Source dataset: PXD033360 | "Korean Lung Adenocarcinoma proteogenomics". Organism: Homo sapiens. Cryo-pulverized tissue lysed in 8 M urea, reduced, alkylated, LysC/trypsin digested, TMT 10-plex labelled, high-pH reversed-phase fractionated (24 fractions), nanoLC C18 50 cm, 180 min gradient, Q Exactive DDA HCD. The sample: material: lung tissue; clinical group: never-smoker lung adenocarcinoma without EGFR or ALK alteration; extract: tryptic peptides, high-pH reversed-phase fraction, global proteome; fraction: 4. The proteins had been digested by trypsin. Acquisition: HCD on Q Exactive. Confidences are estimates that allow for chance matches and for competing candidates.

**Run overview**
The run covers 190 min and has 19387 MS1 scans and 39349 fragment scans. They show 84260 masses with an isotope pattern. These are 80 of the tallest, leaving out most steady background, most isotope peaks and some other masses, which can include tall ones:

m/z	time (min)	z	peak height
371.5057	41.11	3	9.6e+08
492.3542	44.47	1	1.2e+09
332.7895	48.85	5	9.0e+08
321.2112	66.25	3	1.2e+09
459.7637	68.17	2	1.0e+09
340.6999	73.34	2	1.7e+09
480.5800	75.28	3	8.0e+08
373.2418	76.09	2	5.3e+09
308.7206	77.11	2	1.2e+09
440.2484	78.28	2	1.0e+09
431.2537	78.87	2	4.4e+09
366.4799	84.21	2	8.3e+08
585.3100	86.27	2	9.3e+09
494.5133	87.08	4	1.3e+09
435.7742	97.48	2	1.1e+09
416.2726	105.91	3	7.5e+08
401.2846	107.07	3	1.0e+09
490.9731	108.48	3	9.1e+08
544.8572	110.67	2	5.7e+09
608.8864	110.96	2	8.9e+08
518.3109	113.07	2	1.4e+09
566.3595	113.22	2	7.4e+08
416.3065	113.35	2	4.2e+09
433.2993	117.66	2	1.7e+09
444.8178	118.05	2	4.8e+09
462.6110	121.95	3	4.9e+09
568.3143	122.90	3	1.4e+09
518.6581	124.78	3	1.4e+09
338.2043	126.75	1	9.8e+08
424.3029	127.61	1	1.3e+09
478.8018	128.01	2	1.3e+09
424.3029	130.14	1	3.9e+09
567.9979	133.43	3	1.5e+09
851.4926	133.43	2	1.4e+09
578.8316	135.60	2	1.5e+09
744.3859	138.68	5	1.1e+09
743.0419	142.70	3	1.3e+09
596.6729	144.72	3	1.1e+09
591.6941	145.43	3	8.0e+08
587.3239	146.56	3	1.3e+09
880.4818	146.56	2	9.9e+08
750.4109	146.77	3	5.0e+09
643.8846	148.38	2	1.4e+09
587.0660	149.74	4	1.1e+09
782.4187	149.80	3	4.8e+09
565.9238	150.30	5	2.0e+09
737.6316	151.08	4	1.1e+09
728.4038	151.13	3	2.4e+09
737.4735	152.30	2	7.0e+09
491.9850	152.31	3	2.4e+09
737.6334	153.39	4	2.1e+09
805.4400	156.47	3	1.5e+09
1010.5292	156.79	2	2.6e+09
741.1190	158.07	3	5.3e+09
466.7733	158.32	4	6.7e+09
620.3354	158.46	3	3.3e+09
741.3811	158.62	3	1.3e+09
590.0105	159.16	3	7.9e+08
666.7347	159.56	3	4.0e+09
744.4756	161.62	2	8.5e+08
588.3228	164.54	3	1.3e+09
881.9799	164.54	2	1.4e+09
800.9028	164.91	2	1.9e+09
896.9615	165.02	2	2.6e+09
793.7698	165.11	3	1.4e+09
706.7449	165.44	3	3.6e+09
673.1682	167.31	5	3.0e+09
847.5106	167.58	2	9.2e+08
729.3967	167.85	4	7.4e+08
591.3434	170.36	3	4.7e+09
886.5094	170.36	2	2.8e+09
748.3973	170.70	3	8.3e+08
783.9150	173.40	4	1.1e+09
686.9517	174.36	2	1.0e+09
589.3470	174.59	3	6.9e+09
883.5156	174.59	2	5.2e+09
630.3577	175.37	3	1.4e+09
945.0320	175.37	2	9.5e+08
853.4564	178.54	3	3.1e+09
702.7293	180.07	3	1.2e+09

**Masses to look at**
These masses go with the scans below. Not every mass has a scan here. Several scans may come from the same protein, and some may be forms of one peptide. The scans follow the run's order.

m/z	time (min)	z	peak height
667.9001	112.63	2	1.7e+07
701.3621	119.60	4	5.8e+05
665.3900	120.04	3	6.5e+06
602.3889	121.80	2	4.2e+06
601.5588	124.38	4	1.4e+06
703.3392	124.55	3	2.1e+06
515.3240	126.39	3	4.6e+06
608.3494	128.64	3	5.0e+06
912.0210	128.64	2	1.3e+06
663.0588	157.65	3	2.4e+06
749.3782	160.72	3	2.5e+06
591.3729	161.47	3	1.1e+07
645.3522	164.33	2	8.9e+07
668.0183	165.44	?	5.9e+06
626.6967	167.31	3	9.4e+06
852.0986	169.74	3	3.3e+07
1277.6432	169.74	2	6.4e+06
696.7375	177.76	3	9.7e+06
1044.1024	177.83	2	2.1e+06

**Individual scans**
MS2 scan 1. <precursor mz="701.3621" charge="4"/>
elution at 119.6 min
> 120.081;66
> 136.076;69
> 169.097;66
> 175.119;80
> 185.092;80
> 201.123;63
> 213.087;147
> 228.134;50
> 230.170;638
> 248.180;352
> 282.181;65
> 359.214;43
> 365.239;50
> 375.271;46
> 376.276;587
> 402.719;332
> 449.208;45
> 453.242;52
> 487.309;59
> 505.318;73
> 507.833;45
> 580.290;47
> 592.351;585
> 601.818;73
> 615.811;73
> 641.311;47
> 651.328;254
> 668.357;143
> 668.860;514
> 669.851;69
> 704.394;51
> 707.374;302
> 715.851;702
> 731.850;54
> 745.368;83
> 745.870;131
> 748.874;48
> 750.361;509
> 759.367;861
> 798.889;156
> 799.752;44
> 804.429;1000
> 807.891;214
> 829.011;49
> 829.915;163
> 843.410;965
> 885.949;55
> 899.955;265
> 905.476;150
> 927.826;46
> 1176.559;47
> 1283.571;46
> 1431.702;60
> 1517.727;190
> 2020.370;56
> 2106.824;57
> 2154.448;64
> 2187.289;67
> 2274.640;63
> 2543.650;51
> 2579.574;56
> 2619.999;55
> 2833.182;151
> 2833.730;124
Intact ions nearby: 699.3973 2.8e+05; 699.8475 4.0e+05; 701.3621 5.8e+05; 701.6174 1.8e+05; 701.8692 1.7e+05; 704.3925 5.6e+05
Assignment: (tmt)-ELEREESGAAESPALVTPDSEK(tmt) [fairly high]
Source protein: Protein KTI12 homolog (KTI12, Q96EK9)
Peak labels:
> 120.081;66 [?]
> 136.076;69 [?]
> 169.097;66 [int. PA]
> 175.119;80 [?]
> 185.092;80 [int. SP]
> 201.123;63 [int. VT]
> 213.087;147 [int. PD]
> 228.134;50 [?]
> 230.170;638 [whole tag]
> 248.180;352 [?]
> 282.181;65 [int. PAL]
> 359.214;43 [b1]
> 365.239;50 [?]
> 375.271;46 [?]
> 376.276;587 [y1]
> 402.719;332 [y5++]
> 449.208;45 [?]
> 453.242;52 [y6++]
> 487.309;59 [y2-H2O]
> 505.318;73 [y2]
> 507.833;45 [?]
> 580.290;47 [b8++]
> 592.351;585 [y3]
> 601.818;73 [?]
> 615.811;73 [b9++]
> 641.311;47 [?]
> 651.328;254 [b10++]
> 668.357;143 [?]
> 668.860;514 [?]
> 669.851;69 [?]
> 704.394;51 [?]
> 707.374;302 [y4]
> 715.851;702 [b11++]
> 731.850;54 [?]
> 745.368;83 [?]
> 745.870;131 [?]
> 748.874;48 [?]
> 750.361;509 [b12-H2O++]
> 759.367;861 [b12++]
> 798.889;156 [b13-H2O++]
> 799.752;44 [?]
> 804.429;1000 [y5]
> 807.891;214 [b13++]
> 829.011;49 [?]
> 829.915;163 [?]
> 843.410;965 [b14++]
> 885.949;55 [y16-NH3++]
> 899.955;265 [b15++]
> 905.476;150 [y6]
> 927.826;46 [?]
> 1176.559;47 [?]
> 1283.571;46 [?]
> 1431.702;60 [?]
> 1517.727;190 [b12]
> 2020.370;56 [?]
> 2106.824;57 [?]
> 2154.448;64 [?]
> 2187.289;67 [?]
> 2274.640;63 [?]
> 2543.650;51 [?]
> 2579.574;56 [?]
> 2619.999;55 [?]
> 2833.182;151 [?]
> 2833.730;124 [?]

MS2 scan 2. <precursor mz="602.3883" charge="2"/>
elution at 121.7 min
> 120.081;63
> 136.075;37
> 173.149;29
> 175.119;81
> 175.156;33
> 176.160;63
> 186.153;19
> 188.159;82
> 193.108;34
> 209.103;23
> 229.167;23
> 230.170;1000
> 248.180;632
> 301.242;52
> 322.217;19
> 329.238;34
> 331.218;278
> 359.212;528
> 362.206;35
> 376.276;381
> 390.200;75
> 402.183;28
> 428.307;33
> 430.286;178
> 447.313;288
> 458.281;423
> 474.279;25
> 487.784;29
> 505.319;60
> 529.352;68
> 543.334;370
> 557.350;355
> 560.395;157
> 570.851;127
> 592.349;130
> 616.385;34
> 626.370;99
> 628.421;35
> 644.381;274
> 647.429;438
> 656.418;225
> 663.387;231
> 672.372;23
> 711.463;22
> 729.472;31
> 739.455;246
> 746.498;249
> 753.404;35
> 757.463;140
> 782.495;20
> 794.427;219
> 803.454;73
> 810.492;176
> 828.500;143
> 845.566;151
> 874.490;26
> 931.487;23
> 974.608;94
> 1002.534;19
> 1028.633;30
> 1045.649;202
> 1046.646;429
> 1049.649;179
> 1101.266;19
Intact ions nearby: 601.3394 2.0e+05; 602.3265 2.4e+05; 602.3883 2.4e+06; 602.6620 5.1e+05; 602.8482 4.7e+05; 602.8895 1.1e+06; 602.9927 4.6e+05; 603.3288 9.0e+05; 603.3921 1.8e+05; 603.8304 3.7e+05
Assignment: (tmt)-EVVSLAK(tmt) [high]
Source protein: Transcription elongation factor A protein 3 (TCEA3, O75764)
Peak labels:
> 120.081;63 [?]
> 136.075;37 [?]
> 173.149;29 [?]
> 175.119;81 [?]
> 175.156;33 [?]
> 176.160;63 [?]
> 186.153;19 [?]
> 188.159;82 [?]
> 193.108;34 [?]
> 209.103;23 [?]
> 229.167;23 [?]
> 230.170;1000 [whole tag]
> 248.180;632 [?]
> 301.242;52 [?]
> 322.217;19 [?]
> 329.238;34 [?]
> 331.218;278 [a1]
> 359.212;528 [b1]
> 362.206;35 [?]
> 376.276;381 [y1]
> 390.200;75 [?]
> 402.183;28 [?]
> 428.307;33 [?]
> 430.286;178 [a2]
> 447.313;288 [y2]
> 458.281;423 [b2]
> 474.279;25 [?]
> 487.784;29 [?]
> 505.319;60 [?]
> 529.352;68 [a3]
> 543.334;370 [?]
> 557.350;355 [b3]
> 560.395;157 [y3]
> 570.851;127 [?]
> 592.349;130 [?]
> 616.385;34 [a4]
> 626.370;99 [b4-H2O]
> 628.421;35 [?]
> 644.381;274 [b4]
> 647.429;438 [y4]
> 656.418;225 [?]
> 663.387;231 [?]
> 672.372;23 [?]
> 711.463;22 [?]
> 729.472;31 [y5-NH3]
> 739.455;246 [b5-H2O]
> 746.498;249 [y5]
> 753.404;35 [?]
> 757.463;140 [b5]
> 782.495;20 [?]
> 794.427;219 [?]
> 803.454;73 [?]
> 810.492;176 [b6-H2O]
> 828.500;143 [b6]
> 845.566;151 [y6]
> 874.490;26 [?]
> 931.487;23 [?]
> 974.608;94 [?]
> 1002.534;19 [?]
> 1028.633;30 [?]
> 1045.649;202 [?]
> 1046.646;429 [?]
> 1049.649;179 [?]
> 1101.266;19 [?]
Probable second peptide in the scan: (tmt)-VVDLM(ox)AHMASK(tmt)E, 3+, precursor 602.33. Ions: b2 428.307, y2 505.319, b3 543.334, y3 592.349, b4 656.418, y4 663.387, y5 794.427, b5 803.454, b6 874.490, y6 931.487

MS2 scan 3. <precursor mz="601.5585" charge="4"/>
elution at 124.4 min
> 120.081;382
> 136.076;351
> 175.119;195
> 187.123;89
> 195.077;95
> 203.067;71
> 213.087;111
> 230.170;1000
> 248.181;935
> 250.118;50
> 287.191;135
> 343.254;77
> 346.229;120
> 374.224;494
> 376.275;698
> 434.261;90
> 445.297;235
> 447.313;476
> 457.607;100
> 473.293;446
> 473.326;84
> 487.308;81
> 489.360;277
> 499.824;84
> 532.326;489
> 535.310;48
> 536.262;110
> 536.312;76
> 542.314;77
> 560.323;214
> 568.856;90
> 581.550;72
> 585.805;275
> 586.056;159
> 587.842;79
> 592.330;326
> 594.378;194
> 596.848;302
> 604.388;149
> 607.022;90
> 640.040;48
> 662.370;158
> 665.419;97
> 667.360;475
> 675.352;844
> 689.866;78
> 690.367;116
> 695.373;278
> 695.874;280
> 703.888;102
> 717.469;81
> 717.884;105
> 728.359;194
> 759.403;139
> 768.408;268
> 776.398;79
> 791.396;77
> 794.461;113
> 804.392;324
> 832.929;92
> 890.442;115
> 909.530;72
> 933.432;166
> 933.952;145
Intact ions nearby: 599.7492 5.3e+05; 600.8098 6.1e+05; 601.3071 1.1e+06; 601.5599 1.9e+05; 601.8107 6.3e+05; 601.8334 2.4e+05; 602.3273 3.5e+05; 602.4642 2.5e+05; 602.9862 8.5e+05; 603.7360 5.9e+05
Assignment: (tmt)-GSVSDEEM(ox)MELREAFAK(tmt) [fairly high] / (tmt)-GSVSDEEMM(ox)ELREAFAK(tmt) [very low]
Source protein: Plastin-2 (LCP1, P13796)
Peak labels (best match):
> 120.081;382 [imm F]
> 136.076;351 [?]
> 175.119;195 [?]
> 187.123;89 [?]
> 195.077;95 [?]
> 203.067;71 [int. SD]
> 213.087;111 [?]
> 230.170;1000 [whole tag]
> 248.181;935 [?]
> 250.118;50 [?]
> 287.191;135 [b1]
> 343.254;77 [?]
> 346.229;120 [a2]
> 374.224;494 [b2]
> 376.275;698 [y1]
> 434.261;90 [?]
> 445.297;235 [a3]
> 447.313;476 [y2]
> 457.607;100 [?]
> 473.293;446 [b3]
> 473.326;84 [?]
> 487.308;81 [?]
> 489.360;277 [?]
> 499.824;84 [?]
> 532.326;489 [y7++]
> 535.310;48 [?]
> 536.262;110 [?]
> 536.312;76 [?]
> 542.314;77 [b4-H2O]
> 560.323;214 [b4]
> 568.856;90 [?]
> 581.550;72 [?]
> 585.805;275 [?]
> 586.056;159 [?]
> 587.842;79 [y8-H2O++]
> 592.330;326 [?]
> 594.378;194 [y3]
> 596.848;302 [y8++]
> 604.388;149 [?]
> 607.022;90 [?]
> 640.040;48 [?]
> 662.370;158 [y9++]
> 665.419;97 [y4]
> 667.360;475 [?]
> 675.352;844 [b5]
> 689.866;78 [?]
> 690.367;116 [?]
> 695.373;278 [?]
> 695.874;280 [?]
> 703.888;102 [?]
> 717.469;81 [?]
> 717.884;105 [?]
> 728.359;194 [?]
> 759.403;139 [?]
> 768.408;268 [?]
> 776.398;79 [a6]
> 791.396;77 [y11-H2O++]
> 794.461;113 [y5]
> 804.392;324 [b6]
> 832.929;92 [?]
> 890.442;115 [?]
> 909.530;72 [?]
> 933.432;166 [b7]
> 933.952;145 [?]

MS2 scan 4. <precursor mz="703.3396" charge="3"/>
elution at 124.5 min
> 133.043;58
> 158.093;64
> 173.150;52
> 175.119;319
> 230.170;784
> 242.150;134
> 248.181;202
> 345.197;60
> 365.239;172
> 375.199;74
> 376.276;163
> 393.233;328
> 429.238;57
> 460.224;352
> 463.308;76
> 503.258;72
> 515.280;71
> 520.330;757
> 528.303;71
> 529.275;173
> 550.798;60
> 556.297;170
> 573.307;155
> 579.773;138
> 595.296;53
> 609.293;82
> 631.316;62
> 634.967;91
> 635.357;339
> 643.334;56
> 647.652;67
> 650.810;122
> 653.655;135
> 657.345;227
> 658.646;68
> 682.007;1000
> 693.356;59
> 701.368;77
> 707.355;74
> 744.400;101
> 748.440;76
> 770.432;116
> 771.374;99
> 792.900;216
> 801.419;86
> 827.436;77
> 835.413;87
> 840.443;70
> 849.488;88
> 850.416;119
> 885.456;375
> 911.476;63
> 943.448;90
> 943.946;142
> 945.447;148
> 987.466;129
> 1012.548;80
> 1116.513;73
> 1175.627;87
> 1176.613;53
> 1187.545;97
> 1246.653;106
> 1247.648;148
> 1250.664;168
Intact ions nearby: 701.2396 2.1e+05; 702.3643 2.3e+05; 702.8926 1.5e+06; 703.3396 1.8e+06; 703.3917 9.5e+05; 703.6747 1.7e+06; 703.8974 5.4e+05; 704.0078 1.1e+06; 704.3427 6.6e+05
Assignment: (tmt)-DDIQRAEC(cam)M(ox)LQQAER [high]
Source protein: Plastin-2 (LCP1, P13796)
Peak labels:
> 133.043;58 [imm C(cam)]
> 158.093;64 [y1-NH3]
> 173.150;52 [?]
> 175.119;319 [y1]
> 230.170;784 [whole tag]
> 242.150;134 [?]
> 248.181;202 [?]
> 345.197;60 [b1]
> 365.239;172 [?]
> 375.199;74 [y3]
> 376.276;163 [?]
> 393.233;328 [?]
> 429.238;57 [b5++]
> 460.224;352 [b2]
> 463.308;76 [?]
> 503.258;72 [y4]
> 515.280;71 [?]
> 520.330;757 [?]
> 528.303;71 [?]
> 529.275;173 [b7++]
> 550.798;60 [?]
> 556.297;170 [?]
> 573.307;155 [b3]
> 579.773;138 [?]
> 595.296;53 [?]
> 609.293;82 [b8++]
> 631.316;62 [y5]
> 634.967;91 [?]
> 635.357;339 [?]
> 643.334;56 [?]
> 647.652;67 [?]
> 650.810;122 [?]
> 653.655;135 [?]
> 657.345;227 [?]
> 658.646;68 [?]
> 682.007;1000 [precursor-CH4SO+++]
> 693.356;59 [?]
> 701.368;77 [b4]
> 707.355;74 [?]
> 744.400;101 [y6]
> 748.440;76 [?]
> 770.432;116 [?]
> 771.374;99 [?]
> 792.900;216 [?]
> 801.419;86 [?]
> 827.436;77 [y7-CH4SO]
> 835.413;87 [?]
> 840.443;70 [b5-NH3]
> 849.488;88 [?]
> 850.416;119 [?]
> 885.456;375 [?]
> 911.476;63 [b6-NH3]
> 943.448;90 [?]
> 943.946;142 [?]
> 945.447;148 [?]
> 987.466;129 [y8-CH4SO]
> 1012.548;80 [?]
> 1116.513;73 [y9-CH4SO]
> 1175.627;87 [?]
> 1176.613;53 [?]
> 1187.545;97 [y10-CH4SO]
> 1246.653;106 [?]
> 1247.648;148 [?]
> 1250.664;168 [?]

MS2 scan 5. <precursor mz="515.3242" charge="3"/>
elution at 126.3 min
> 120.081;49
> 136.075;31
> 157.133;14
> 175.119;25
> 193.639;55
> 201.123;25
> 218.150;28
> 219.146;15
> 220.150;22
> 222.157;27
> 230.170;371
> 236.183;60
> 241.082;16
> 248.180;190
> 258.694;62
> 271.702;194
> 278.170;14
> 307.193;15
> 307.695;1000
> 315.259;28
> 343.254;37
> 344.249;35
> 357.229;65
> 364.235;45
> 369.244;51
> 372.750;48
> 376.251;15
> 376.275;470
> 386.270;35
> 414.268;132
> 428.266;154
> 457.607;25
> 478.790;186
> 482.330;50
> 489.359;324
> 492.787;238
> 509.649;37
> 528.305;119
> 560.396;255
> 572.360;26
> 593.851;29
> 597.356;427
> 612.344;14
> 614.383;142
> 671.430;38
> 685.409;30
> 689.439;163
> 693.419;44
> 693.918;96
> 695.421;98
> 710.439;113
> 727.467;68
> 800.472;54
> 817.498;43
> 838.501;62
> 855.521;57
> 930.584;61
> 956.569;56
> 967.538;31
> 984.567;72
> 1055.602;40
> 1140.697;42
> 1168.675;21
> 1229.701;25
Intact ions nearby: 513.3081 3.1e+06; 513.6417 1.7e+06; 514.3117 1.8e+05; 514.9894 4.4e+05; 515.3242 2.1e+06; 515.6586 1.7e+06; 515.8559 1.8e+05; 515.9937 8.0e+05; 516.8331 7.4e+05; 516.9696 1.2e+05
Assignment: (tmt)-RLDIQEALK(tmt) [high]
Source protein: SWI/SNF-related matrix-associated actin-dependent regulator of chromatin subfamily D member 1 (SMARCD1, Q96GM5)
Peak labels:
> 120.081;49 [?]
> 136.075;31 [?]
> 157.133;14 [?]
> 175.119;25 [?]
> 193.639;55 [b1++]
> 201.123;25 [?]
> 218.150;28 [?]
> 219.146;15 [?]
> 220.150;22 [?]
> 222.157;27 [?]
> 230.170;371 [whole tag]
> 236.183;60 [?]
> 241.082;16 [?]
> 248.180;190 [?]
> 258.694;62 [?]
> 271.702;194 [?]
> 278.170;14 [?]
> 307.193;15 [?]
> 307.695;1000 [b3++]
> 315.259;28 [?]
> 343.254;37 [?]
> 344.249;35 [?]
> 357.229;65 [?]
> 364.235;45 [b4++]
> 369.244;51 [?]
> 372.750;48 [?]
> 376.251;15 [?]
> 376.275;470 [y1]
> 386.270;35 [b1]
> 414.268;132 [?]
> 428.266;154 [b5++]
> 457.607;25 [?]
> 478.790;186 [?]
> 482.330;50 [b2-NH3]
> 489.359;324 [y2]
> 492.787;238 [b6++]
> 509.649;37 [precursor-NH3+++]
> 528.305;119 [b7++]
> 560.396;255 [y3]
> 572.360;26 [?]
> 593.851;29 [?]
> 597.356;427 [b3-NH3]
> 612.344;14 [?]
> 614.383;142 [b3]
> 671.430;38 [y4-H2O]
> 685.409;30 [?]
> 689.439;163 [y4]
> 693.419;44 [?]
> 693.918;96 [?]
> 695.421;98 [?]
> 710.439;113 [b4-NH3]
> 727.467;68 [b4]
> 800.472;54 [y5-NH3]
> 817.498;43 [y5]
> 838.501;62 [b5-NH3]
> 855.521;57 [b5]
> 930.584;61 [y6]
> 956.569;56 [a6]
> 967.538;31 [b6-NH3]
> 984.567;72 [b6]
> 1055.602;40 [b7]
> 1140.697;42 [?]
> 1168.675;21 [?]
> 1229.701;25 [?]

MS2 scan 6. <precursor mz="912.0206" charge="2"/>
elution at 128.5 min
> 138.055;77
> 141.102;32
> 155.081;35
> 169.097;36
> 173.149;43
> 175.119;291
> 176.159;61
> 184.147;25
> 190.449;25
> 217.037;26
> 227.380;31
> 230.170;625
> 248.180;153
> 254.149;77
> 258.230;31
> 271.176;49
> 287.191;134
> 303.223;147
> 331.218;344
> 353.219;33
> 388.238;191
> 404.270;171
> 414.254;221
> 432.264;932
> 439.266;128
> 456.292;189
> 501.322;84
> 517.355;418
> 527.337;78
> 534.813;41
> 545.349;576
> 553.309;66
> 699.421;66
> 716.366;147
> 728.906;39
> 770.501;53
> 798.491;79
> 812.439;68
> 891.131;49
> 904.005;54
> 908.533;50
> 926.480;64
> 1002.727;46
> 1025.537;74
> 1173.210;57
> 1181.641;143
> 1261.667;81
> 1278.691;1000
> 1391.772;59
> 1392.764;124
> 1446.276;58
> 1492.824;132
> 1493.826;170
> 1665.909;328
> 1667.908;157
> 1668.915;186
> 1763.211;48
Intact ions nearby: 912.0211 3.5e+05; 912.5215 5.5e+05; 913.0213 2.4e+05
Assignment: (tmt)-TTLPGVVNGANNPAIR [high]
Source protein: Acid sphingomyelinase-like phosphodiesterase 3b (SMPDL3B, Q92485)
Peak labels:
> 138.055;77 [?]
> 141.102;32 [int. PA-CO]
> 155.081;35 [int. PG]
> 169.097;36 [int. PA]
> 173.149;43 [?]
> 175.119;291 [y1]
> 176.159;61 [?]
> 184.147;25 [?]
> 190.449;25 [?]
> 217.037;26 [?]
> 227.380;31 [?]
> 230.170;625 [whole tag]
> 248.180;153 [?]
> 254.149;77 [int. PGV]
> 258.230;31 [?]
> 271.176;49 [y2-NH3]
> 287.191;134 [?]
> 303.223;147 [a1]
> 331.218;344 [b1]
> 353.219;33 [int. PGVV]
> 388.238;191 [?]
> 404.270;171 [a2]
> 414.254;221 [b2-H2O]
> 432.264;932 [b2]
> 439.266;128 [y4-NH3]
> 456.292;189 [y4]
> 501.322;84 [?]
> 517.355;418 [a3]
> 527.337;78 [b3-H2O]
> 534.813;41 [?]
> 545.349;576 [b3]
> 553.309;66 [y5-NH3]
> 699.421;66 [b5]
> 716.366;147 [?]
> 728.906;39 [?]
> 770.501;53 [a6]
> 798.491;79 [b6]
> 812.439;68 [y8]
> 891.131;49 [?]
> 904.005;54 [?]
> 908.533;50 [?]
> 926.480;64 [y9]
> 1002.727;46 [?]
> 1025.537;74 [?]
> 1173.210;57 [?]
> 1181.641;143 [y12]
> 1261.667;81 [y13-NH3]
> 1278.691;1000 [y13]
> 1391.772;59 [y14]
> 1392.764;124 [?]
> 1446.276;58 [?]
> 1492.824;132 [y15]
> 1493.826;170 [y15 M+1]
> 1665.909;328 [?]
> 1667.908;157 [?]
> 1668.915;186 [?]
> 1763.211;48 [?]

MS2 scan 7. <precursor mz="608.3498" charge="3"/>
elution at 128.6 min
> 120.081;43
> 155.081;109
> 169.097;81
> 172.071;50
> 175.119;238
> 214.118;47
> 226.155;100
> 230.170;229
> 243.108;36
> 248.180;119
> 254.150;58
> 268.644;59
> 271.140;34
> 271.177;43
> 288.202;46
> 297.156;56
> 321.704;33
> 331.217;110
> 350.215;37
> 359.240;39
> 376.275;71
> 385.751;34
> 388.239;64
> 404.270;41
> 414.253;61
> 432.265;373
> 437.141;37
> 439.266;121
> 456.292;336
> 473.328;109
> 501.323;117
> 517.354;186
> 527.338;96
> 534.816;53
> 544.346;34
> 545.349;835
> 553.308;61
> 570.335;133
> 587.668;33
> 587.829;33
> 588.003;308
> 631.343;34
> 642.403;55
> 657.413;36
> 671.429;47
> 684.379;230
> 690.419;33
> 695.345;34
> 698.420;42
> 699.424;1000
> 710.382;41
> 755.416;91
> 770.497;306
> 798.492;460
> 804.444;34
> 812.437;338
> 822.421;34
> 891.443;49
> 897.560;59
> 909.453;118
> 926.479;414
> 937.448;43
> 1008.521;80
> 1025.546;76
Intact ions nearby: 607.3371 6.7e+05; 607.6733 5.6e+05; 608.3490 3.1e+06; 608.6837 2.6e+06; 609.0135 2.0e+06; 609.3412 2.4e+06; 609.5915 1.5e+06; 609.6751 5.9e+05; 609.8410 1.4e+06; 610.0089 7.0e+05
The same neutral mass as scan 6, at another charge and at about the same time. The peaks in common include that scan's b2, b3, b5, b6, y1, y4, y8 and y9.
Assignment: (tmt)-TTLPGVVNGANNPAIR [high]
Source protein: Acid sphingomyelinase-like phosphodiesterase 3b (SMPDL3B, Q92485)
Peak labels:
> 120.081;43 [?]
> 155.081;109 [int. PG]
> 169.097;81 [int. PA]
> 172.071;50 [int. NG]
> 175.119;238 [y1]
> 214.118;47 [int. VN]
> 226.155;100 [?]
> 230.170;229 [whole tag]
> 243.108;36 [int. NGA]
> 248.180;119 [?]
> 254.150;58 [int. PGV]
> 268.644;59 [?]
> 271.140;34 [int. VNG]
> 271.177;43 [y2-NH3]
> 288.202;46 [y2]
> 297.156;56 [?]
> 321.704;33 [?]
> 331.217;110 [b1]
> 350.215;37 [?]
> 359.240;39 [y3]
> 376.275;71 [?]
> 385.751;34 [?]
> 388.239;64 [?]
> 404.270;41 [a2]
> 414.253;61 [b2-H2O]
> 432.265;373 [b2]
> 437.141;37 [?]
> 439.266;121 [y4-NH3]
> 456.292;336 [y4]
> 473.328;109 [?]
> 501.323;117 [?]
> 517.354;186 [a3]
> 527.338;96 [b3-H2O]
> 534.816;53 [?]
> 544.346;34 [?]
> 545.349;835 [b3]
> 553.308;61 [y5-NH3]
> 570.335;133 [y5]
> 587.668;33 [?]
> 587.829;33 [?]
> 588.003;308 [?]
> 631.343;34 [?]
> 642.403;55 [b4]
> 657.413;36 [?]
> 671.429;47 [a5]
> 684.379;230 [y6]
> 690.419;33 [?]
> 695.345;34 [?]
> 698.420;42 [?]
> 699.424;1000 [b5]
> 710.382;41 [?]
> 755.416;91 [y7]
> 770.497;306 [a6]
> 798.492;460 [b6]
> 804.444;34 [?]
> 812.437;338 [y8]
> 822.421;34 [?]
> 891.443;49 [?]
> 897.560;59 [b7]
> 909.453;118 [y9-NH3]
> 926.479;414 [y9]
> 937.448;43 [?]
> 1008.521;80 [y10-NH3]
> 1025.546;76 [y10]

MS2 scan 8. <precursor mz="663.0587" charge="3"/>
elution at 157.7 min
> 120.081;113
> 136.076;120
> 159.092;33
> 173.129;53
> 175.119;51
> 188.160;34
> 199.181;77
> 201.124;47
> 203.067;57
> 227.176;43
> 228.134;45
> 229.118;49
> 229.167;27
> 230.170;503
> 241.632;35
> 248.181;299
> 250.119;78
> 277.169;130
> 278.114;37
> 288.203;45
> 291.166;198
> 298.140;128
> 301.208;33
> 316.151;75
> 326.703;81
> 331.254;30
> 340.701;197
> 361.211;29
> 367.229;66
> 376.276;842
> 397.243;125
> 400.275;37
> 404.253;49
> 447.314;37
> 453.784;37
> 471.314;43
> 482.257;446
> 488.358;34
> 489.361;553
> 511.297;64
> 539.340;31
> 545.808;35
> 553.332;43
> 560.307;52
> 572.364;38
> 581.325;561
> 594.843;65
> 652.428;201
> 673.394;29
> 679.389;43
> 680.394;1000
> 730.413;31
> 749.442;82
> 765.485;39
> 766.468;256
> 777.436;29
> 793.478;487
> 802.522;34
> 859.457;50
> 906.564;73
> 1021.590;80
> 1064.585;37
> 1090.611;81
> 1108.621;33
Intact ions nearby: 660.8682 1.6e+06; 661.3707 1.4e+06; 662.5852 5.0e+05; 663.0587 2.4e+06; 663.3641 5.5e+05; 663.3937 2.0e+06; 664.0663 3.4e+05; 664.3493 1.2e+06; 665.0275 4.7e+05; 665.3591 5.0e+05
Assignment: (tmt)-HDVVILDSLNYIK(tmt) [high]
Source protein: Protein KTI12 homolog (KTI12, Q96EK9)
Peak labels:
> 120.081;113 [?]
> 136.076;120 [imm Y]
> 159.092;33 [?]
> 173.129;53 [int. SL-CO]
> 175.119;51 [?]
> 188.160;34 [?]
> 199.181;77 [int. IL-CO]
> 201.124;47 [int. SL]
> 203.067;57 [int. DS]
> 227.176;43 [int. IL]
> 228.134;45 [int. LN]
> 229.118;49 [int. LD]
> 229.167;27 [?]
> 230.170;503 [whole tag]
> 241.632;35 [b2++]
> 248.181;299 [?]
> 250.119;78 [int. NY-CO]
> 277.169;130 [?]
> 278.114;37 [int. NY]
> 288.203;45 [?]
> 291.166;198 [b3++]
> 298.140;128 [int. LDS-H2O]
> 301.208;33 [?]
> 316.151;75 [int. LDS]
> 326.703;81 [?]
> 331.254;30 [?]
> 340.701;197 [b4++]
> 361.211;29 [?]
> 367.229;66 [b1]
> 376.276;842 [y1]
> 397.243;125 [b5++]
> 400.275;37 [?]
> 404.253;49 [?]
> 447.314;37 [?]
> 453.784;37 [b6++]
> 471.314;43 [?]
> 482.257;446 [b2]
> 488.358;34 [?]
> 489.361;553 [y2]
> 511.297;64 [b7++]
> 539.340;31 [?]
> 545.808;35 [b8-H2O++]
> 553.332;43 [a3]
> 560.307;52 [?]
> 572.364;38 [?]
> 581.325;561 [b3]
> 594.843;65 [?]
> 652.428;201 [y3]
> 673.394;29 [?]
> 679.389;43 [?]
> 680.394;1000 [b4]
> 730.413;31 [?]
> 749.442;82 [y4-NH3]
> 765.485;39 [a5]
> 766.468;256 [y4]
> 777.436;29 [?]
> 793.478;487 [b5]
> 802.522;34 [?]
> 859.457;50 [?]
> 906.564;73 [b6]
> 1021.590;80 [b7]
> 1064.585;37 [y7-NH3]
> 1090.611;81 [b8-H2O]
> 1108.621;33 [b8]

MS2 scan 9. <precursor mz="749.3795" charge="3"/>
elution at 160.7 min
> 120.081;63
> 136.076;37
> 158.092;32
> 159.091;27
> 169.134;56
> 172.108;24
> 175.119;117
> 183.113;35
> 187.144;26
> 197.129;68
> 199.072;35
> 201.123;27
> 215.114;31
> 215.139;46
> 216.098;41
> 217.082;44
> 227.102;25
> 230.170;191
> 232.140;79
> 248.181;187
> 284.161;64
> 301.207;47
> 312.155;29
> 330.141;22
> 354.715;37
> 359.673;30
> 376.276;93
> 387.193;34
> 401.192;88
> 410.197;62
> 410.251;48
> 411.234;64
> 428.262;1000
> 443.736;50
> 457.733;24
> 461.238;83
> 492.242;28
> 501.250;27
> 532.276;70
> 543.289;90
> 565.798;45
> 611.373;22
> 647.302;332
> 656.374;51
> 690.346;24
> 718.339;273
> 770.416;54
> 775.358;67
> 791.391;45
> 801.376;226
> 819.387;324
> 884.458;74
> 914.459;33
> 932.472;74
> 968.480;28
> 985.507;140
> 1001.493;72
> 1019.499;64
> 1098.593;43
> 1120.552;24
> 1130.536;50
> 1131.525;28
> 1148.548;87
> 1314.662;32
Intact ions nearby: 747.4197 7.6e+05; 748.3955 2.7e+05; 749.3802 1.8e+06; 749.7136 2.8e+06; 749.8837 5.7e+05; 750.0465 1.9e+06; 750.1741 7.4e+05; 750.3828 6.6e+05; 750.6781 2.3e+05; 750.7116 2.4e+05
Assignment: (tmt)-AC(cam)ADATLSQ(deam)ITNNIDPVGR [high]
Source protein: Guanine nucleotide-binding protein G(I)/G(S)/G(T) subunit beta-1 (GNB1, P62873)
Peak labels:
> 120.081;63 [?]
> 136.076;37 [?]
> 158.092;32 [y1-NH3]
> 159.091;27 [?]
> 169.134;56 [int. PV-CO]
> 172.108;24 [?]
> 175.119;117 [y1]
> 183.113;35 [int. LS-H2O]
> 187.144;26 [int. TL-CO]
> 197.129;68 [int. PV]
> 199.072;35 [int. SQ(deam)-H2O]
> 201.123;27 [int. LS]
> 215.114;31 [y2-NH3]
> 215.139;46 [int. TL]
> 216.098;41 [int. TN]
> 217.082;44 [int. SQ(deam)]
> 227.102;25 [?]
> 230.170;191 [whole tag]
> 232.140;79 [y2]
> 248.181;187 [?]
> 284.161;64 [?]
> 301.207;47 [b1]
> 312.155;29 [int. DPV]
> 330.141;22 [int. TNN]
> 354.715;37 [?]
> 359.673;30 [?]
> 376.276;93 [?]
> 387.193;34 [?]
> 401.192;88 [?]
> 410.197;62 [?]
> 410.251;48 [y4-H2O]
> 411.234;64 [y4-NH3]
> 428.262;1000 [y4]
> 443.736;50 [?]
> 457.733;24 [?]
> 461.238;83 [b2]
> 492.242;28 [?]
> 501.250;27 [?]
> 532.276;70 [b3]
> 543.289;90 [y5]
> 565.798;45 [?]
> 611.373;22 [?]
> 647.302;332 [b4]
> 656.374;51 [y6]
> 690.346;24 [a5]
> 718.339;273 [b5]
> 770.416;54 [y7]
> 775.358;67 [?]
> 791.391;45 [a6]
> 801.376;226 [b6-H2O]
> 819.387;324 [b6]
> 884.458;74 [y8]
> 914.459;33 [b7-H2O]
> 932.472;74 [b7]
> 968.480;28 [y9-NH3]
> 985.507;140 [y9]
> 1001.493;72 [b8-H2O]
> 1019.499;64 [b8]
> 1098.593;43 [y10]
> 1120.552;24 [a9]
> 1130.536;50 [b9-H2O]
> 1131.525;28 [b9-NH3]
> 1148.548;87 [b9]
> 1314.662;32 [y12]

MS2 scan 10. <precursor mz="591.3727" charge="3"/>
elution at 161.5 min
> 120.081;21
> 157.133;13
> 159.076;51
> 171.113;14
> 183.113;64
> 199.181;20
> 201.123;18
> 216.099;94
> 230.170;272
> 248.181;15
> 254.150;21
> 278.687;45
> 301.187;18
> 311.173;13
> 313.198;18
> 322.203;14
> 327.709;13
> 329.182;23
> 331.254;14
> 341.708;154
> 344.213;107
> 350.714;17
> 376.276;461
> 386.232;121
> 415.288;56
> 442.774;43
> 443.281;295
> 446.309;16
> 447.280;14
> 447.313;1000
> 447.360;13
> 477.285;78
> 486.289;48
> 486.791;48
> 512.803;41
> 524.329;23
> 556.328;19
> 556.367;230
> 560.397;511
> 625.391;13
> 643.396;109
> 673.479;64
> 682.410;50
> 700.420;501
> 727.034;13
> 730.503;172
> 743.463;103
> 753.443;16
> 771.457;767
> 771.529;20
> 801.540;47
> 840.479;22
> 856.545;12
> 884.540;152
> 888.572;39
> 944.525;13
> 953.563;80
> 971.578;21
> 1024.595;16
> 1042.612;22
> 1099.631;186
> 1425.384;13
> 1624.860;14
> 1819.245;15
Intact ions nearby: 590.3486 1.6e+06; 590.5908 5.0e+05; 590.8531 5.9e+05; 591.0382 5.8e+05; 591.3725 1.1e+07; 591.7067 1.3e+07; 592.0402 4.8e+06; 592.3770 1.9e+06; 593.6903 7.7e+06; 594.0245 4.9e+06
Assignment: (tmt)-NVLSGAISAGLIAK(tmt) [high]
Source protein: Transcription elongation factor A protein 3 (TCEA3, O75764)
Peak labels:
> 120.081;21 [?]
> 157.133;13 [?]
> 159.076;51 [int. SA]
> 171.113;14 [int. GL]
> 183.113;64 [int. LS-H2O]
> 199.181;20 [?]
> 201.123;18 [int. LS]
> 216.099;94 [int. SGA]
> 230.170;272 [whole tag]
> 248.181;15 [?]
> 254.150;21 [?]
> 278.687;45 [?]
> 301.187;18 [?]
> 311.173;13 [?]
> 313.198;18 [?]
> 322.203;14 [?]
> 327.709;13 [?]
> 329.182;23 [int. LSGA]
> 331.254;14 [?]
> 341.708;154 [?]
> 344.213;107 [b1]
> 350.714;17 [?]
> 376.276;461 [y1]
> 386.232;121 [?]
> 415.288;56 [a2]
> 442.774;43 [?]
> 443.281;295 [b2]
> 446.309;16 [?]
> 447.280;14 [?]
> 447.313;1000 [y2]
> 447.360;13 [?]
> 477.285;78 [?]
> 486.289;48 [?]
> 486.791;48 [?]
> 512.803;41 [?]
> 524.329;23 [?]
> 556.328;19 [?]
> 556.367;230 [b3]
> 560.397;511 [y3]
> 625.391;13 [b4-H2O]
> 643.396;109 [b4]
> 673.479;64 [y4]
> 682.410;50 [b5-H2O]
> 700.420;501 [b5]
> 727.034;13 [?]
> 730.503;172 [y5]
> 743.463;103 [a6]
> 753.443;16 [b6-H2O]
> 771.457;767 [b6]
> 771.529;20 [?]
> 801.540;47 [y6]
> 840.479;22 [?]
> 856.545;12 [a7]
> 884.540;152 [b7]
> 888.572;39 [y7]
> 944.525;13 [?]
> 953.563;80 [b8-H2O]
> 971.578;21 [b8]
> 1024.595;16 [b9-H2O]
> 1042.612;22 [b9]
> 1099.631;186 [b10]
> 1425.384;13 [?]
> 1624.860;14 [?]
> 1819.245;15 [?]

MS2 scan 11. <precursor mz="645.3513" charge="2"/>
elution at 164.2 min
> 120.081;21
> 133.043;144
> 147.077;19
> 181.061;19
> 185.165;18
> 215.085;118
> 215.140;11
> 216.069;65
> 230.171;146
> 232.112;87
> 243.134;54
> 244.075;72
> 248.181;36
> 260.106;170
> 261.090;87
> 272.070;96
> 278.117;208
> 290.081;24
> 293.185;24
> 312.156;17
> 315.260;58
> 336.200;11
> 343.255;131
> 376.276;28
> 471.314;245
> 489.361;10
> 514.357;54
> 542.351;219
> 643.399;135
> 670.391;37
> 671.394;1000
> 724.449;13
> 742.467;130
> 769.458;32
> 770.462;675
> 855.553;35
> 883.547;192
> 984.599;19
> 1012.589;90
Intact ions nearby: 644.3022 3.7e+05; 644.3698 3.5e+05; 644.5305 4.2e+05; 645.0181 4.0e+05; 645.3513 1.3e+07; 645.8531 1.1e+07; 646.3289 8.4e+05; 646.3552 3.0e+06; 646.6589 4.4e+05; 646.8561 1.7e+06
Assignment: (tmt)-LQAEVLEC(cam)V [high]
Source protein: Adenine phosphoribosyltransferase (APRT, P07741)
Peak labels:
> 120.081;21 [?]
> 133.043;144 [imm C(cam)]
> 147.077;19 [?]
> 181.061;19 [?]
> 185.165;18 [?]
> 215.085;118 [?]
> 215.140;11 [int. LE-CO]
> 216.069;65 [?]
> 230.171;146 [whole tag]
> 232.112;87 [?]
> 243.134;54 [int. LE]
> 244.075;72 [?]
> 248.181;36 [?]
> 260.106;170 [y2-H2O]
> 261.090;87 [?]
> 272.070;96 [int. EC(cam)-H2O]
> 278.117;208 [y2]
> 290.081;24 [int. EC(cam)]
> 293.185;24 [?]
> 312.156;17 [?]
> 315.260;58 [a1]
> 336.200;11 [?]
> 343.255;131 [b1]
> 376.276;28 [?]
> 471.314;245 [b2]
> 489.361;10 [?]
> 514.357;54 [a3]
> 542.351;219 [b3]
> 643.399;135 [a4]
> 670.391;37 [?]
> 671.394;1000 [b4]
> 724.449;13 [?]
> 742.467;130 [a5]
> 769.458;32 [?]
> 770.462;675 [b5]
> 855.553;35 [a6]
> 883.547;192 [b6]
> 984.599;19 [a7]
> 1012.589;90 [b7]

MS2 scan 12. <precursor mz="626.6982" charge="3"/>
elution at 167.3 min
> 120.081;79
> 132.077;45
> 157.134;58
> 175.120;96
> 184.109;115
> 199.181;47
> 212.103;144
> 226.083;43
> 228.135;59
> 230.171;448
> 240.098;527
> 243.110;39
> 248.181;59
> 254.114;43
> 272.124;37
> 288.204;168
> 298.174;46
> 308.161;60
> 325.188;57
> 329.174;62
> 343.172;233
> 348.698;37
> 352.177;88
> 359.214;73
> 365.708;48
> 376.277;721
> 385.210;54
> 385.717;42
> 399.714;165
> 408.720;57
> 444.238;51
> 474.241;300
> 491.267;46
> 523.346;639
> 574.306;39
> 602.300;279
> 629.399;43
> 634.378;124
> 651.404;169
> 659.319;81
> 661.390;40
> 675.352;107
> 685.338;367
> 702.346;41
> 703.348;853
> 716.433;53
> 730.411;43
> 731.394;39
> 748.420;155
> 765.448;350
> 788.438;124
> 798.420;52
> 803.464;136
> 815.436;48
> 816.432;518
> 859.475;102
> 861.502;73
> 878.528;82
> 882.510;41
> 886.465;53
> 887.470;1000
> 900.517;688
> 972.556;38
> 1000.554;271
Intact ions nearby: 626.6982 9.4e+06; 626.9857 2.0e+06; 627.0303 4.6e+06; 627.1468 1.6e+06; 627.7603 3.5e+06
Assignment: (tmt)-EDQTLALLNQFK(tmt) [high]
Source protein: Spliceosome-associated protein CWC27 homolog (CWC27, Q6UX04)
Peak labels:
> 120.081;79 [imm F]
> 132.077;45 [?]
> 157.134;58 [?]
> 175.120;96 [?]
> 184.109;115 [?]
> 199.181;47 [?]
> 212.103;144 [?]
> 226.083;43 [?]
> 228.135;59 [int. LN]
> 230.171;448 [whole tag]
> 240.098;527 [?]
> 243.110;39 [int. NQ]
> 248.181;59 [?]
> 254.114;43 [?]
> 272.124;37 [?]
> 288.204;168 [?]
> 298.174;46 [?]
> 308.161;60 [?]
> 325.188;57 [?]
> 329.174;62 [?]
> 343.172;233 [?]
> 348.698;37 [?]
> 352.177;88 [?]
> 359.214;73 [b1]
> 365.708;48 [?]
> 376.277;721 [y1]
> 385.210;54 [?]
> 385.717;42 [?]
> 399.714;165 [?]
> 408.720;57 [?]
> 444.238;51 [?]
> 474.241;300 [b2]
> 491.267;46 [?]
> 523.346;639 [y2]
> 574.306;39 [a3]
> 602.300;279 [b3]
> 629.399;43 [?]
> 634.378;124 [y3-NH3]
> 651.404;169 [y3]
> 659.319;81 [?]
> 661.390;40 [?]
> 675.352;107 [a4]
> 685.338;367 [b4-H2O]
> 702.346;41 [?]
> 703.348;853 [b4]
> 716.433;53 [?]
> 730.411;43 [?]
> 731.394;39 [?]
> 748.420;155 [y4-NH3]
> 765.448;350 [y4]
> 788.438;124 [a5]
> 798.420;52 [b5-H2O]
> 803.464;136 [?]
> 815.436;48 [?]
> 816.432;518 [b5]
> 859.475;102 [a6]
> 861.502;73 [y5-NH3]
> 878.528;82 [y5]
> 882.510;41 [?]
> 886.465;53 [?]
> 887.470;1000 [b6]
> 900.517;688 [?]
> 972.556;38 [a7]
> 1000.554;271 [b7]

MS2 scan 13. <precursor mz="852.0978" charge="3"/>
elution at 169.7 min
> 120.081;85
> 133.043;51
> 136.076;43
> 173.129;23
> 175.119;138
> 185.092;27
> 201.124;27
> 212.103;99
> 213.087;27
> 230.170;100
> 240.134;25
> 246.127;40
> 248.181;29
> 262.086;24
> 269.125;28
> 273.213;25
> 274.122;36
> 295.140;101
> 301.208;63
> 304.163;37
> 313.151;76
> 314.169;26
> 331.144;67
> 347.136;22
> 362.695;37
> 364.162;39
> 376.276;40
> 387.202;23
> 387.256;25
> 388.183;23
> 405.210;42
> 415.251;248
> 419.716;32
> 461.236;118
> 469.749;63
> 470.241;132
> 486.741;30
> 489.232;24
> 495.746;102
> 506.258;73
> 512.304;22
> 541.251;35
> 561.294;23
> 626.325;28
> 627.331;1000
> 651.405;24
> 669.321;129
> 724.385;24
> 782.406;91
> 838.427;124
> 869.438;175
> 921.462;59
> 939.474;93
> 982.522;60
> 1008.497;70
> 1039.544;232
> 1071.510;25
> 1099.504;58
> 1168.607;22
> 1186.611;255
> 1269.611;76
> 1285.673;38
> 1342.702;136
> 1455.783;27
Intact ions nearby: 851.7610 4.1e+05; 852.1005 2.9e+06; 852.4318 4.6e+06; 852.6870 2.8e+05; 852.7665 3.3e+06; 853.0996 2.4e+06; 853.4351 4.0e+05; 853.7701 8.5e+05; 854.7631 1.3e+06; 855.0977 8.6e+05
Assignment: (tmt)-ANPDPNTC(cam)LGVFGLSLYTTER [high]
Source protein: Transformer-2 protein homolog alpha (TRA2A, Q13595)
Peak labels:
> 120.081;85 [imm F]
> 133.043;51 [imm C(cam)]
> 136.076;43 [imm Y]
> 173.129;23 [int. LS-CO]
> 175.119;138 [y1]
> 185.092;27 [int. PD-CO]
> 201.124;27 [int. LS]
> 212.103;99 [int. NP]
> 213.087;27 [int. PD]
> 230.170;100 [whole tag]
> 240.134;25 [?]
> 246.127;40 [int. C(cam)L-CO]
> 248.181;29 [?]
> 262.086;24 [int. TC(cam)]
> 269.125;28 [?]
> 273.213;25 [a1]
> 274.122;36 [int. C(cam)L]
> 295.140;101 [int. PNT-H2O]
> 301.208;63 [b1]
> 304.163;37 [y2]
> 313.151;76 [int. PNT]
> 314.169;26 [?]
> 331.144;67 [int. C(cam)LG]
> 347.136;22 [?]
> 362.695;37 [?]
> 364.162;39 [?]
> 376.276;40 [?]
> 387.202;23 [y3-H2O]
> 387.256;25 [a2]
> 388.183;23 [y3-NH3]
> 405.210;42 [y3]
> 415.251;248 [b2]
> 419.716;32 [?]
> 461.236;118 [?]
> 469.749;63 [?]
> 470.241;132 [?]
> 486.741;30 [?]
> 489.232;24 [y4-NH3]
> 495.746;102 [?]
> 506.258;73 [y4]
> 512.304;22 [b3]
> 541.251;35 [?]
> 561.294;23 [?]
> 626.325;28 [?]
> 627.331;1000 [b4]
> 651.405;24 [?]
> 669.321;129 [y5]
> 724.385;24 [b5]
> 782.406;91 [y6]
> 838.427;124 [b6]
> 869.438;175 [y7]
> 921.462;59 [b7-H2O]
> 939.474;93 [b7]
> 982.522;60 [y8]
> 1008.497;70 [?]
> 1039.544;232 [y9]
> 1071.510;25 [a8]
> 1099.504;58 [b8]
> 1168.607;22 [y10-H2O]
> 1186.611;255 [y10]
> 1269.611;76 [b10]
> 1285.673;38 [y11]
> 1342.702;136 [y12]
> 1455.783;27 [y13]

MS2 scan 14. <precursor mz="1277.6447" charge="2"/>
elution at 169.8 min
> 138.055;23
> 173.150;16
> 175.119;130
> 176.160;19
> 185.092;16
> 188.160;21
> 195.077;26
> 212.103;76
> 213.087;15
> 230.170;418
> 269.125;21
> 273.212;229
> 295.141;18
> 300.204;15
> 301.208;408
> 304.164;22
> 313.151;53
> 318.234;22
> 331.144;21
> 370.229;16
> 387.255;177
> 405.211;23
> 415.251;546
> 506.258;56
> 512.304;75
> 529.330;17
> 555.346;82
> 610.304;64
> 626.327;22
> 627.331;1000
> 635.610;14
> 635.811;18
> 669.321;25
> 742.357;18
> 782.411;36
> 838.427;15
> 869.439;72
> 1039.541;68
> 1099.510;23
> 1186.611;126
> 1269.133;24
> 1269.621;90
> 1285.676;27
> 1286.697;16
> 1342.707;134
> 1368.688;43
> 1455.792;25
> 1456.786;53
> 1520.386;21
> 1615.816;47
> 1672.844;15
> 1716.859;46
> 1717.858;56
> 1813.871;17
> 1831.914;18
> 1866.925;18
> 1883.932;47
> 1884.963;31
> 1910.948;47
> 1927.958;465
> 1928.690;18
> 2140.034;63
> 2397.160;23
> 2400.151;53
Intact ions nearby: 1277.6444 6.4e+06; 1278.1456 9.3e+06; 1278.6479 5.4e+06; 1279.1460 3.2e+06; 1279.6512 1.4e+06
The same neutral mass as scan 13, at another charge and at about the same time. Recurring here: that scan's y5, y6, y7, y9, y10, y11, y12 and y13.
Assignment: (tmt)-ANPDPNTC(cam)LGVFGLSLYTTER [high]
Source protein: Transformer-2 protein homolog alpha (TRA2A, Q13595)
Peak labels:
> 138.055;23 [?]
> 173.150;16 [?]
> 175.119;130 [y1]
> 176.160;19 [?]
> 185.092;16 [int. PD-CO]
> 188.160;21 [?]
> 195.077;26 [?]
> 212.103;76 [int. NP]
> 213.087;15 [int. PD]
> 230.170;418 [whole tag]
> 269.125;21 [?]
> 273.212;229 [a1]
> 295.141;18 [int. PNT-H2O]
> 300.204;15 [?]
> 301.208;408 [b1]
> 304.164;22 [y2]
> 313.151;53 [int. PNT]
> 318.234;22 [?]
> 331.144;21 [int. C(cam)LG]
> 370.229;16 [?]
> 387.255;177 [a2]
> 405.211;23 [y3]
> 415.251;546 [b2]
> 506.258;56 [y4]
> 512.304;75 [b3]
> 529.330;17 [?]
> 555.346;82 [?]
> 610.304;64 [b4-NH3]
> 626.327;22 [?]
> 627.331;1000 [b4]
> 635.610;14 [?]
> 635.811;18 [?]
> 669.321;25 [y5]
> 742.357;18 [?]
> 782.411;36 [y6]
> 838.427;15 [b6]
> 869.439;72 [y7]
> 1039.541;68 [y9]
> 1099.510;23 [b8]
> 1186.611;126 [y10]
> 1269.133;24 [precursor-NH3++]
> 1269.621;90 [b10]
> 1285.676;27 [y11]
> 1286.697;16 [?]
> 1342.707;134 [y12]
> 1368.688;43 [b11]
> 1455.792;25 [y13]
> 1456.786;53 [?]
> 1520.386;21 [?]
> 1615.816;47 [y14]
> 1672.844;15 [?]
> 1716.859;46 [y15]
> 1717.858;56 [y15 M+1]
> 1813.871;17 [y16-NH3]
> 1831.914;18 [?]
> 1866.925;18 [?]
> 1883.932;47 [?]
> 1884.963;31 [?]
> 1910.948;47 [y17-NH3]
> 1927.958;465 [y17]
> 1928.690;18 [?]
> 2140.034;63 [y19]
> 2397.160;23 [?]
> 2400.151;53 [?]

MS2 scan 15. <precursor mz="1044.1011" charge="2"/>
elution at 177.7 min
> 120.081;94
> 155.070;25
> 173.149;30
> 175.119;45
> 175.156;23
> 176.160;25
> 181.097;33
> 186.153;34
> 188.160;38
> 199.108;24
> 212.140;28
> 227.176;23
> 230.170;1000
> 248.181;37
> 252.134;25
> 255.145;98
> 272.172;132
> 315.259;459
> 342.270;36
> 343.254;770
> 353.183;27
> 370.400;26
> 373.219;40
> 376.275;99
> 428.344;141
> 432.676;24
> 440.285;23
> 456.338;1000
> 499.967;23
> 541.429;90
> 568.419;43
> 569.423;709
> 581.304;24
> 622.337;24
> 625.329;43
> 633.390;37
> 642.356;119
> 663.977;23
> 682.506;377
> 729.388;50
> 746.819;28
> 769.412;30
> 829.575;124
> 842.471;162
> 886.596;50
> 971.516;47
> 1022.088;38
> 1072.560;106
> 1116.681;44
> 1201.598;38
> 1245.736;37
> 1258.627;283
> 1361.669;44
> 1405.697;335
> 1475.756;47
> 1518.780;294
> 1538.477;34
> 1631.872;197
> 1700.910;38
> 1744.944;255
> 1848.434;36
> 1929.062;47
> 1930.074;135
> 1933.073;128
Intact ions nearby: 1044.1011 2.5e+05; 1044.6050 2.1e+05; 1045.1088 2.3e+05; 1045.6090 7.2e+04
Assignment: (tmt)-ILLLFGETELSPTATPR [high]
Source protein: NFATC2-interacting protein (NFATC2IP, Q8NCF5)
Peak labels:
> 120.081;94 [imm F]
> 155.070;25 [?]
> 173.149;30 [?]
> 175.119;45 [y1]
> 175.156;23 [?]
> 176.160;25 [?]
> 181.097;33 [int. PT-H2O]
> 186.153;34 [?]
> 188.160;38 [?]
> 199.108;24 [int. PT]
> 212.140;28 [?]
> 227.176;23 [int. LL]
> 230.170;1000 [whole tag]
> 248.181;37 [?]
> 252.134;25 [?]
> 255.145;98 [y2-NH3]
> 272.172;132 [y2]
> 315.259;459 [a1]
> 342.270;36 [?]
> 343.254;770 [b1]
> 353.183;27 [?]
> 370.400;26 [?]
> 373.219;40 [y3]
> 376.275;99 [?]
> 428.344;141 [a2]
> 432.676;24 [?]
> 440.285;23 [?]
> 456.338;1000 [b2]
> 499.967;23 [?]
> 541.429;90 [a3]
> 568.419;43 [?]
> 569.423;709 [b3]
> 581.304;24 [?]
> 622.337;24 [?]
> 625.329;43 [y6-NH3]
> 633.390;37 [?]
> 642.356;119 [y6]
> 663.977;23 [?]
> 682.506;377 [b4]
> 729.388;50 [y7]
> 746.819;28 [?]
> 769.412;30 [?]
> 829.575;124 [b5]
> 842.471;162 [y8]
> 886.596;50 [b6]
> 971.516;47 [y9]
> 1022.088;38 [?]
> 1072.560;106 [y10]
> 1116.681;44 [b8]
> 1201.598;38 [y11]
> 1245.736;37 [b9]
> 1258.627;283 [y12]
> 1361.669;44 [?]
> 1405.697;335 [y13]
> 1475.756;47 [?]
> 1518.780;294 [y14]
> 1538.477;34 [?]
> 1631.872;197 [y15]
> 1700.910;38 [?]
> 1744.944;255 [y16]
> 1848.434;36 [?]
> 1929.062;47 [?]
> 1930.074;135 [?]
> 1933.073;128 [?]

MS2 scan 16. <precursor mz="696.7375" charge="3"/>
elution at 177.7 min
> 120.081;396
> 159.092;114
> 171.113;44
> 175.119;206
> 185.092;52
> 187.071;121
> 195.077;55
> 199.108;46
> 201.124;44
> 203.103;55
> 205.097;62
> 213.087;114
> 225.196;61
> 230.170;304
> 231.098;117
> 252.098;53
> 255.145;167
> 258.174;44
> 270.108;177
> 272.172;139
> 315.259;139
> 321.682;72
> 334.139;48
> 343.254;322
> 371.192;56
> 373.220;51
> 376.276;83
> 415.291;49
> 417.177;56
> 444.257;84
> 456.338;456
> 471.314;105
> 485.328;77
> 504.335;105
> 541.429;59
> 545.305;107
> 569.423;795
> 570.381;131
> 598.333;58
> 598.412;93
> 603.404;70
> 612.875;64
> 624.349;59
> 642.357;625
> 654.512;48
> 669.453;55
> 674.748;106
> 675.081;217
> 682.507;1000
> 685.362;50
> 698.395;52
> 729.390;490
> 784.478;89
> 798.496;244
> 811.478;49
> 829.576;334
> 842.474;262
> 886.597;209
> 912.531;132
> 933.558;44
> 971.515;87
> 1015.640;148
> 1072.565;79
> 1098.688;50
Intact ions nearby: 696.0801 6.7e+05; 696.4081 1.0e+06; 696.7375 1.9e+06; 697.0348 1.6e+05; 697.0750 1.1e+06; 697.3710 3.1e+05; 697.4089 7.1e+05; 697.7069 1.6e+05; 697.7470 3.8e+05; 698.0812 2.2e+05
Assignment: (tmt)-ILLLFGETELSPTATPR selected as M+1 [high]
Source protein: NFATC2-interacting protein (NFATC2IP, Q8NCF5)
Peak labels:
> 120.081;396 [imm F]
> 159.092;114 [?]
> 171.113;44 [int. PT-CO]
> 175.119;206 [y1]
> 185.092;52 [int. SP]
> 187.071;121 [int. GE]
> 195.077;55 [?]
> 199.108;46 [int. PT]
> 201.124;44 [int. LS]
> 203.103;55 [int. ET-CO]
> 205.097;62 [int. FG]
> 213.087;114 [int. ET-H2O]
> 225.196;61 [?]
> 230.170;304 [whole tag]
> 231.098;117 [int. ET]
> 252.098;53 [?]
> 255.145;167 [y2-NH3]
> 258.174;44 [?]
> 270.108;177 [?]
> 272.172;139 [y2]
> 315.259;139 [a1]
> 321.682;72 [y6++]
> 334.139;48 [int. FGE]
> 343.254;322 [b1]
> 371.192;56 [int. PTAT]
> 373.220;51 [y3]
> 376.276;83 [?]
> 415.291;49 [?]
> 417.177;56 [?]
> 444.257;84 [y4]
> 456.338;456 [b2]
> 471.314;105 [?]
> 485.328;77 [?]
> 504.335;105 [?]
> 541.429;59 [a3]
> 545.305;107 [y5]
> 569.423;795 [b3]
> 570.381;131 [?]
> 598.333;58 [?]
> 598.412;93 [?]
> 603.404;70 [?]
> 612.875;64 [?]
> 624.349;59 [y6-H2O]
> 642.357;625 [y6]
> 654.512;48 [a4]
> 669.453;55 [?]
> 674.748;106 [?]
> 675.081;217 [?]
> 682.507;1000 [b4]
> 685.362;50 [?]
> 698.395;52 [?]
> 729.390;490 [y7]
> 784.478;89 [?]
> 798.496;244 [?]
> 811.478;49 [?]
> 829.576;334 [b5]
> 842.474;262 [y8]
> 886.597;209 [b6]
> 912.531;132 [?]
> 933.558;44 [?]
> 971.515;87 [y9]
> 1015.640;148 [b7]
> 1072.565;79 [y10]
> 1098.688;50 [?]

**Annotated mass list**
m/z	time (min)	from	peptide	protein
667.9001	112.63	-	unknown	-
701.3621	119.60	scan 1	(tmt)-ELEREESGAAESPALVTPDSEK(tmt)	KTI12
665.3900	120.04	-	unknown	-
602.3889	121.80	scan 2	(tmt)-EVVSLAK(tmt)	TCEA3
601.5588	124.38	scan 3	(tmt)-GSVSDEEM(ox)MELREAFAK(tmt) (site uncertain)	LCP1
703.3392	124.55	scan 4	(tmt)-DDIQRAEC(cam)M(ox)LQQAER	LCP1
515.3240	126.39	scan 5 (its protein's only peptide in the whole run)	(tmt)-RLDIQEALK(tmt)	SMARCD1 (rests on one peptide)
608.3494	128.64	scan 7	(tmt)-TTLPGVVNGANNPAIR	SMPDL3B
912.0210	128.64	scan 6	(tmt)-TTLPGVVNGANNPAIR	SMPDL3B
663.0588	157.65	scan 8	(tmt)-HDVVILDSLNYIK(tmt)	KTI12
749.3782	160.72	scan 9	(tmt)-AC(cam)ADATLSQ(deam)ITNNIDPVGR	GNB1
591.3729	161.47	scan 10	(tmt)-NVLSGAISAGLIAK(tmt)	TCEA3
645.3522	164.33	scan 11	(tmt)-LQAEVLEC(cam)V	APRT
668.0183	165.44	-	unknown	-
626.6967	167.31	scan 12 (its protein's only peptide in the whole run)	(tmt)-EDQTLALLNQFK(tmt)	CWC27 (rests on one peptide)
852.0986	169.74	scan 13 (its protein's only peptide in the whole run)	(tmt)-ANPDPNTC(cam)LGVFGLSLYTTER	TRA2A (rests on one peptide)
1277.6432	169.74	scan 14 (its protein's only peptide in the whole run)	(tmt)-ANPDPNTC(cam)LGVFGLSLYTTER	TRA2A (rests on one peptide)
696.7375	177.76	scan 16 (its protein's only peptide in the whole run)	(tmt)-ILLLFGETELSPTATPR selected as M+1	NFATC2IP (rests on one peptide)
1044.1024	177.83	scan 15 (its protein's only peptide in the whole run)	(tmt)-ILLLFGETELSPTATPR	NFATC2IP (rests on one peptide)

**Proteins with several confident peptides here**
- Scans 1 and 8: 2 peptides of Protein KTI12 homolog (KTI12, Q96EK9). These scans cover residues 73-85 and 173-194 of its 354 residues.
- Scans 2 and 10: 2 peptides of Transcription elongation factor A protein 3 (TCEA3, O75764). These scans cover residues 63-69 and 256-269 of its 348 residues.
- Scans 3 and 4: 2 peptides of Plastin-2 (LCP1, P13796). These scans cover residues 4-20 and 329-343 of its 627 residues.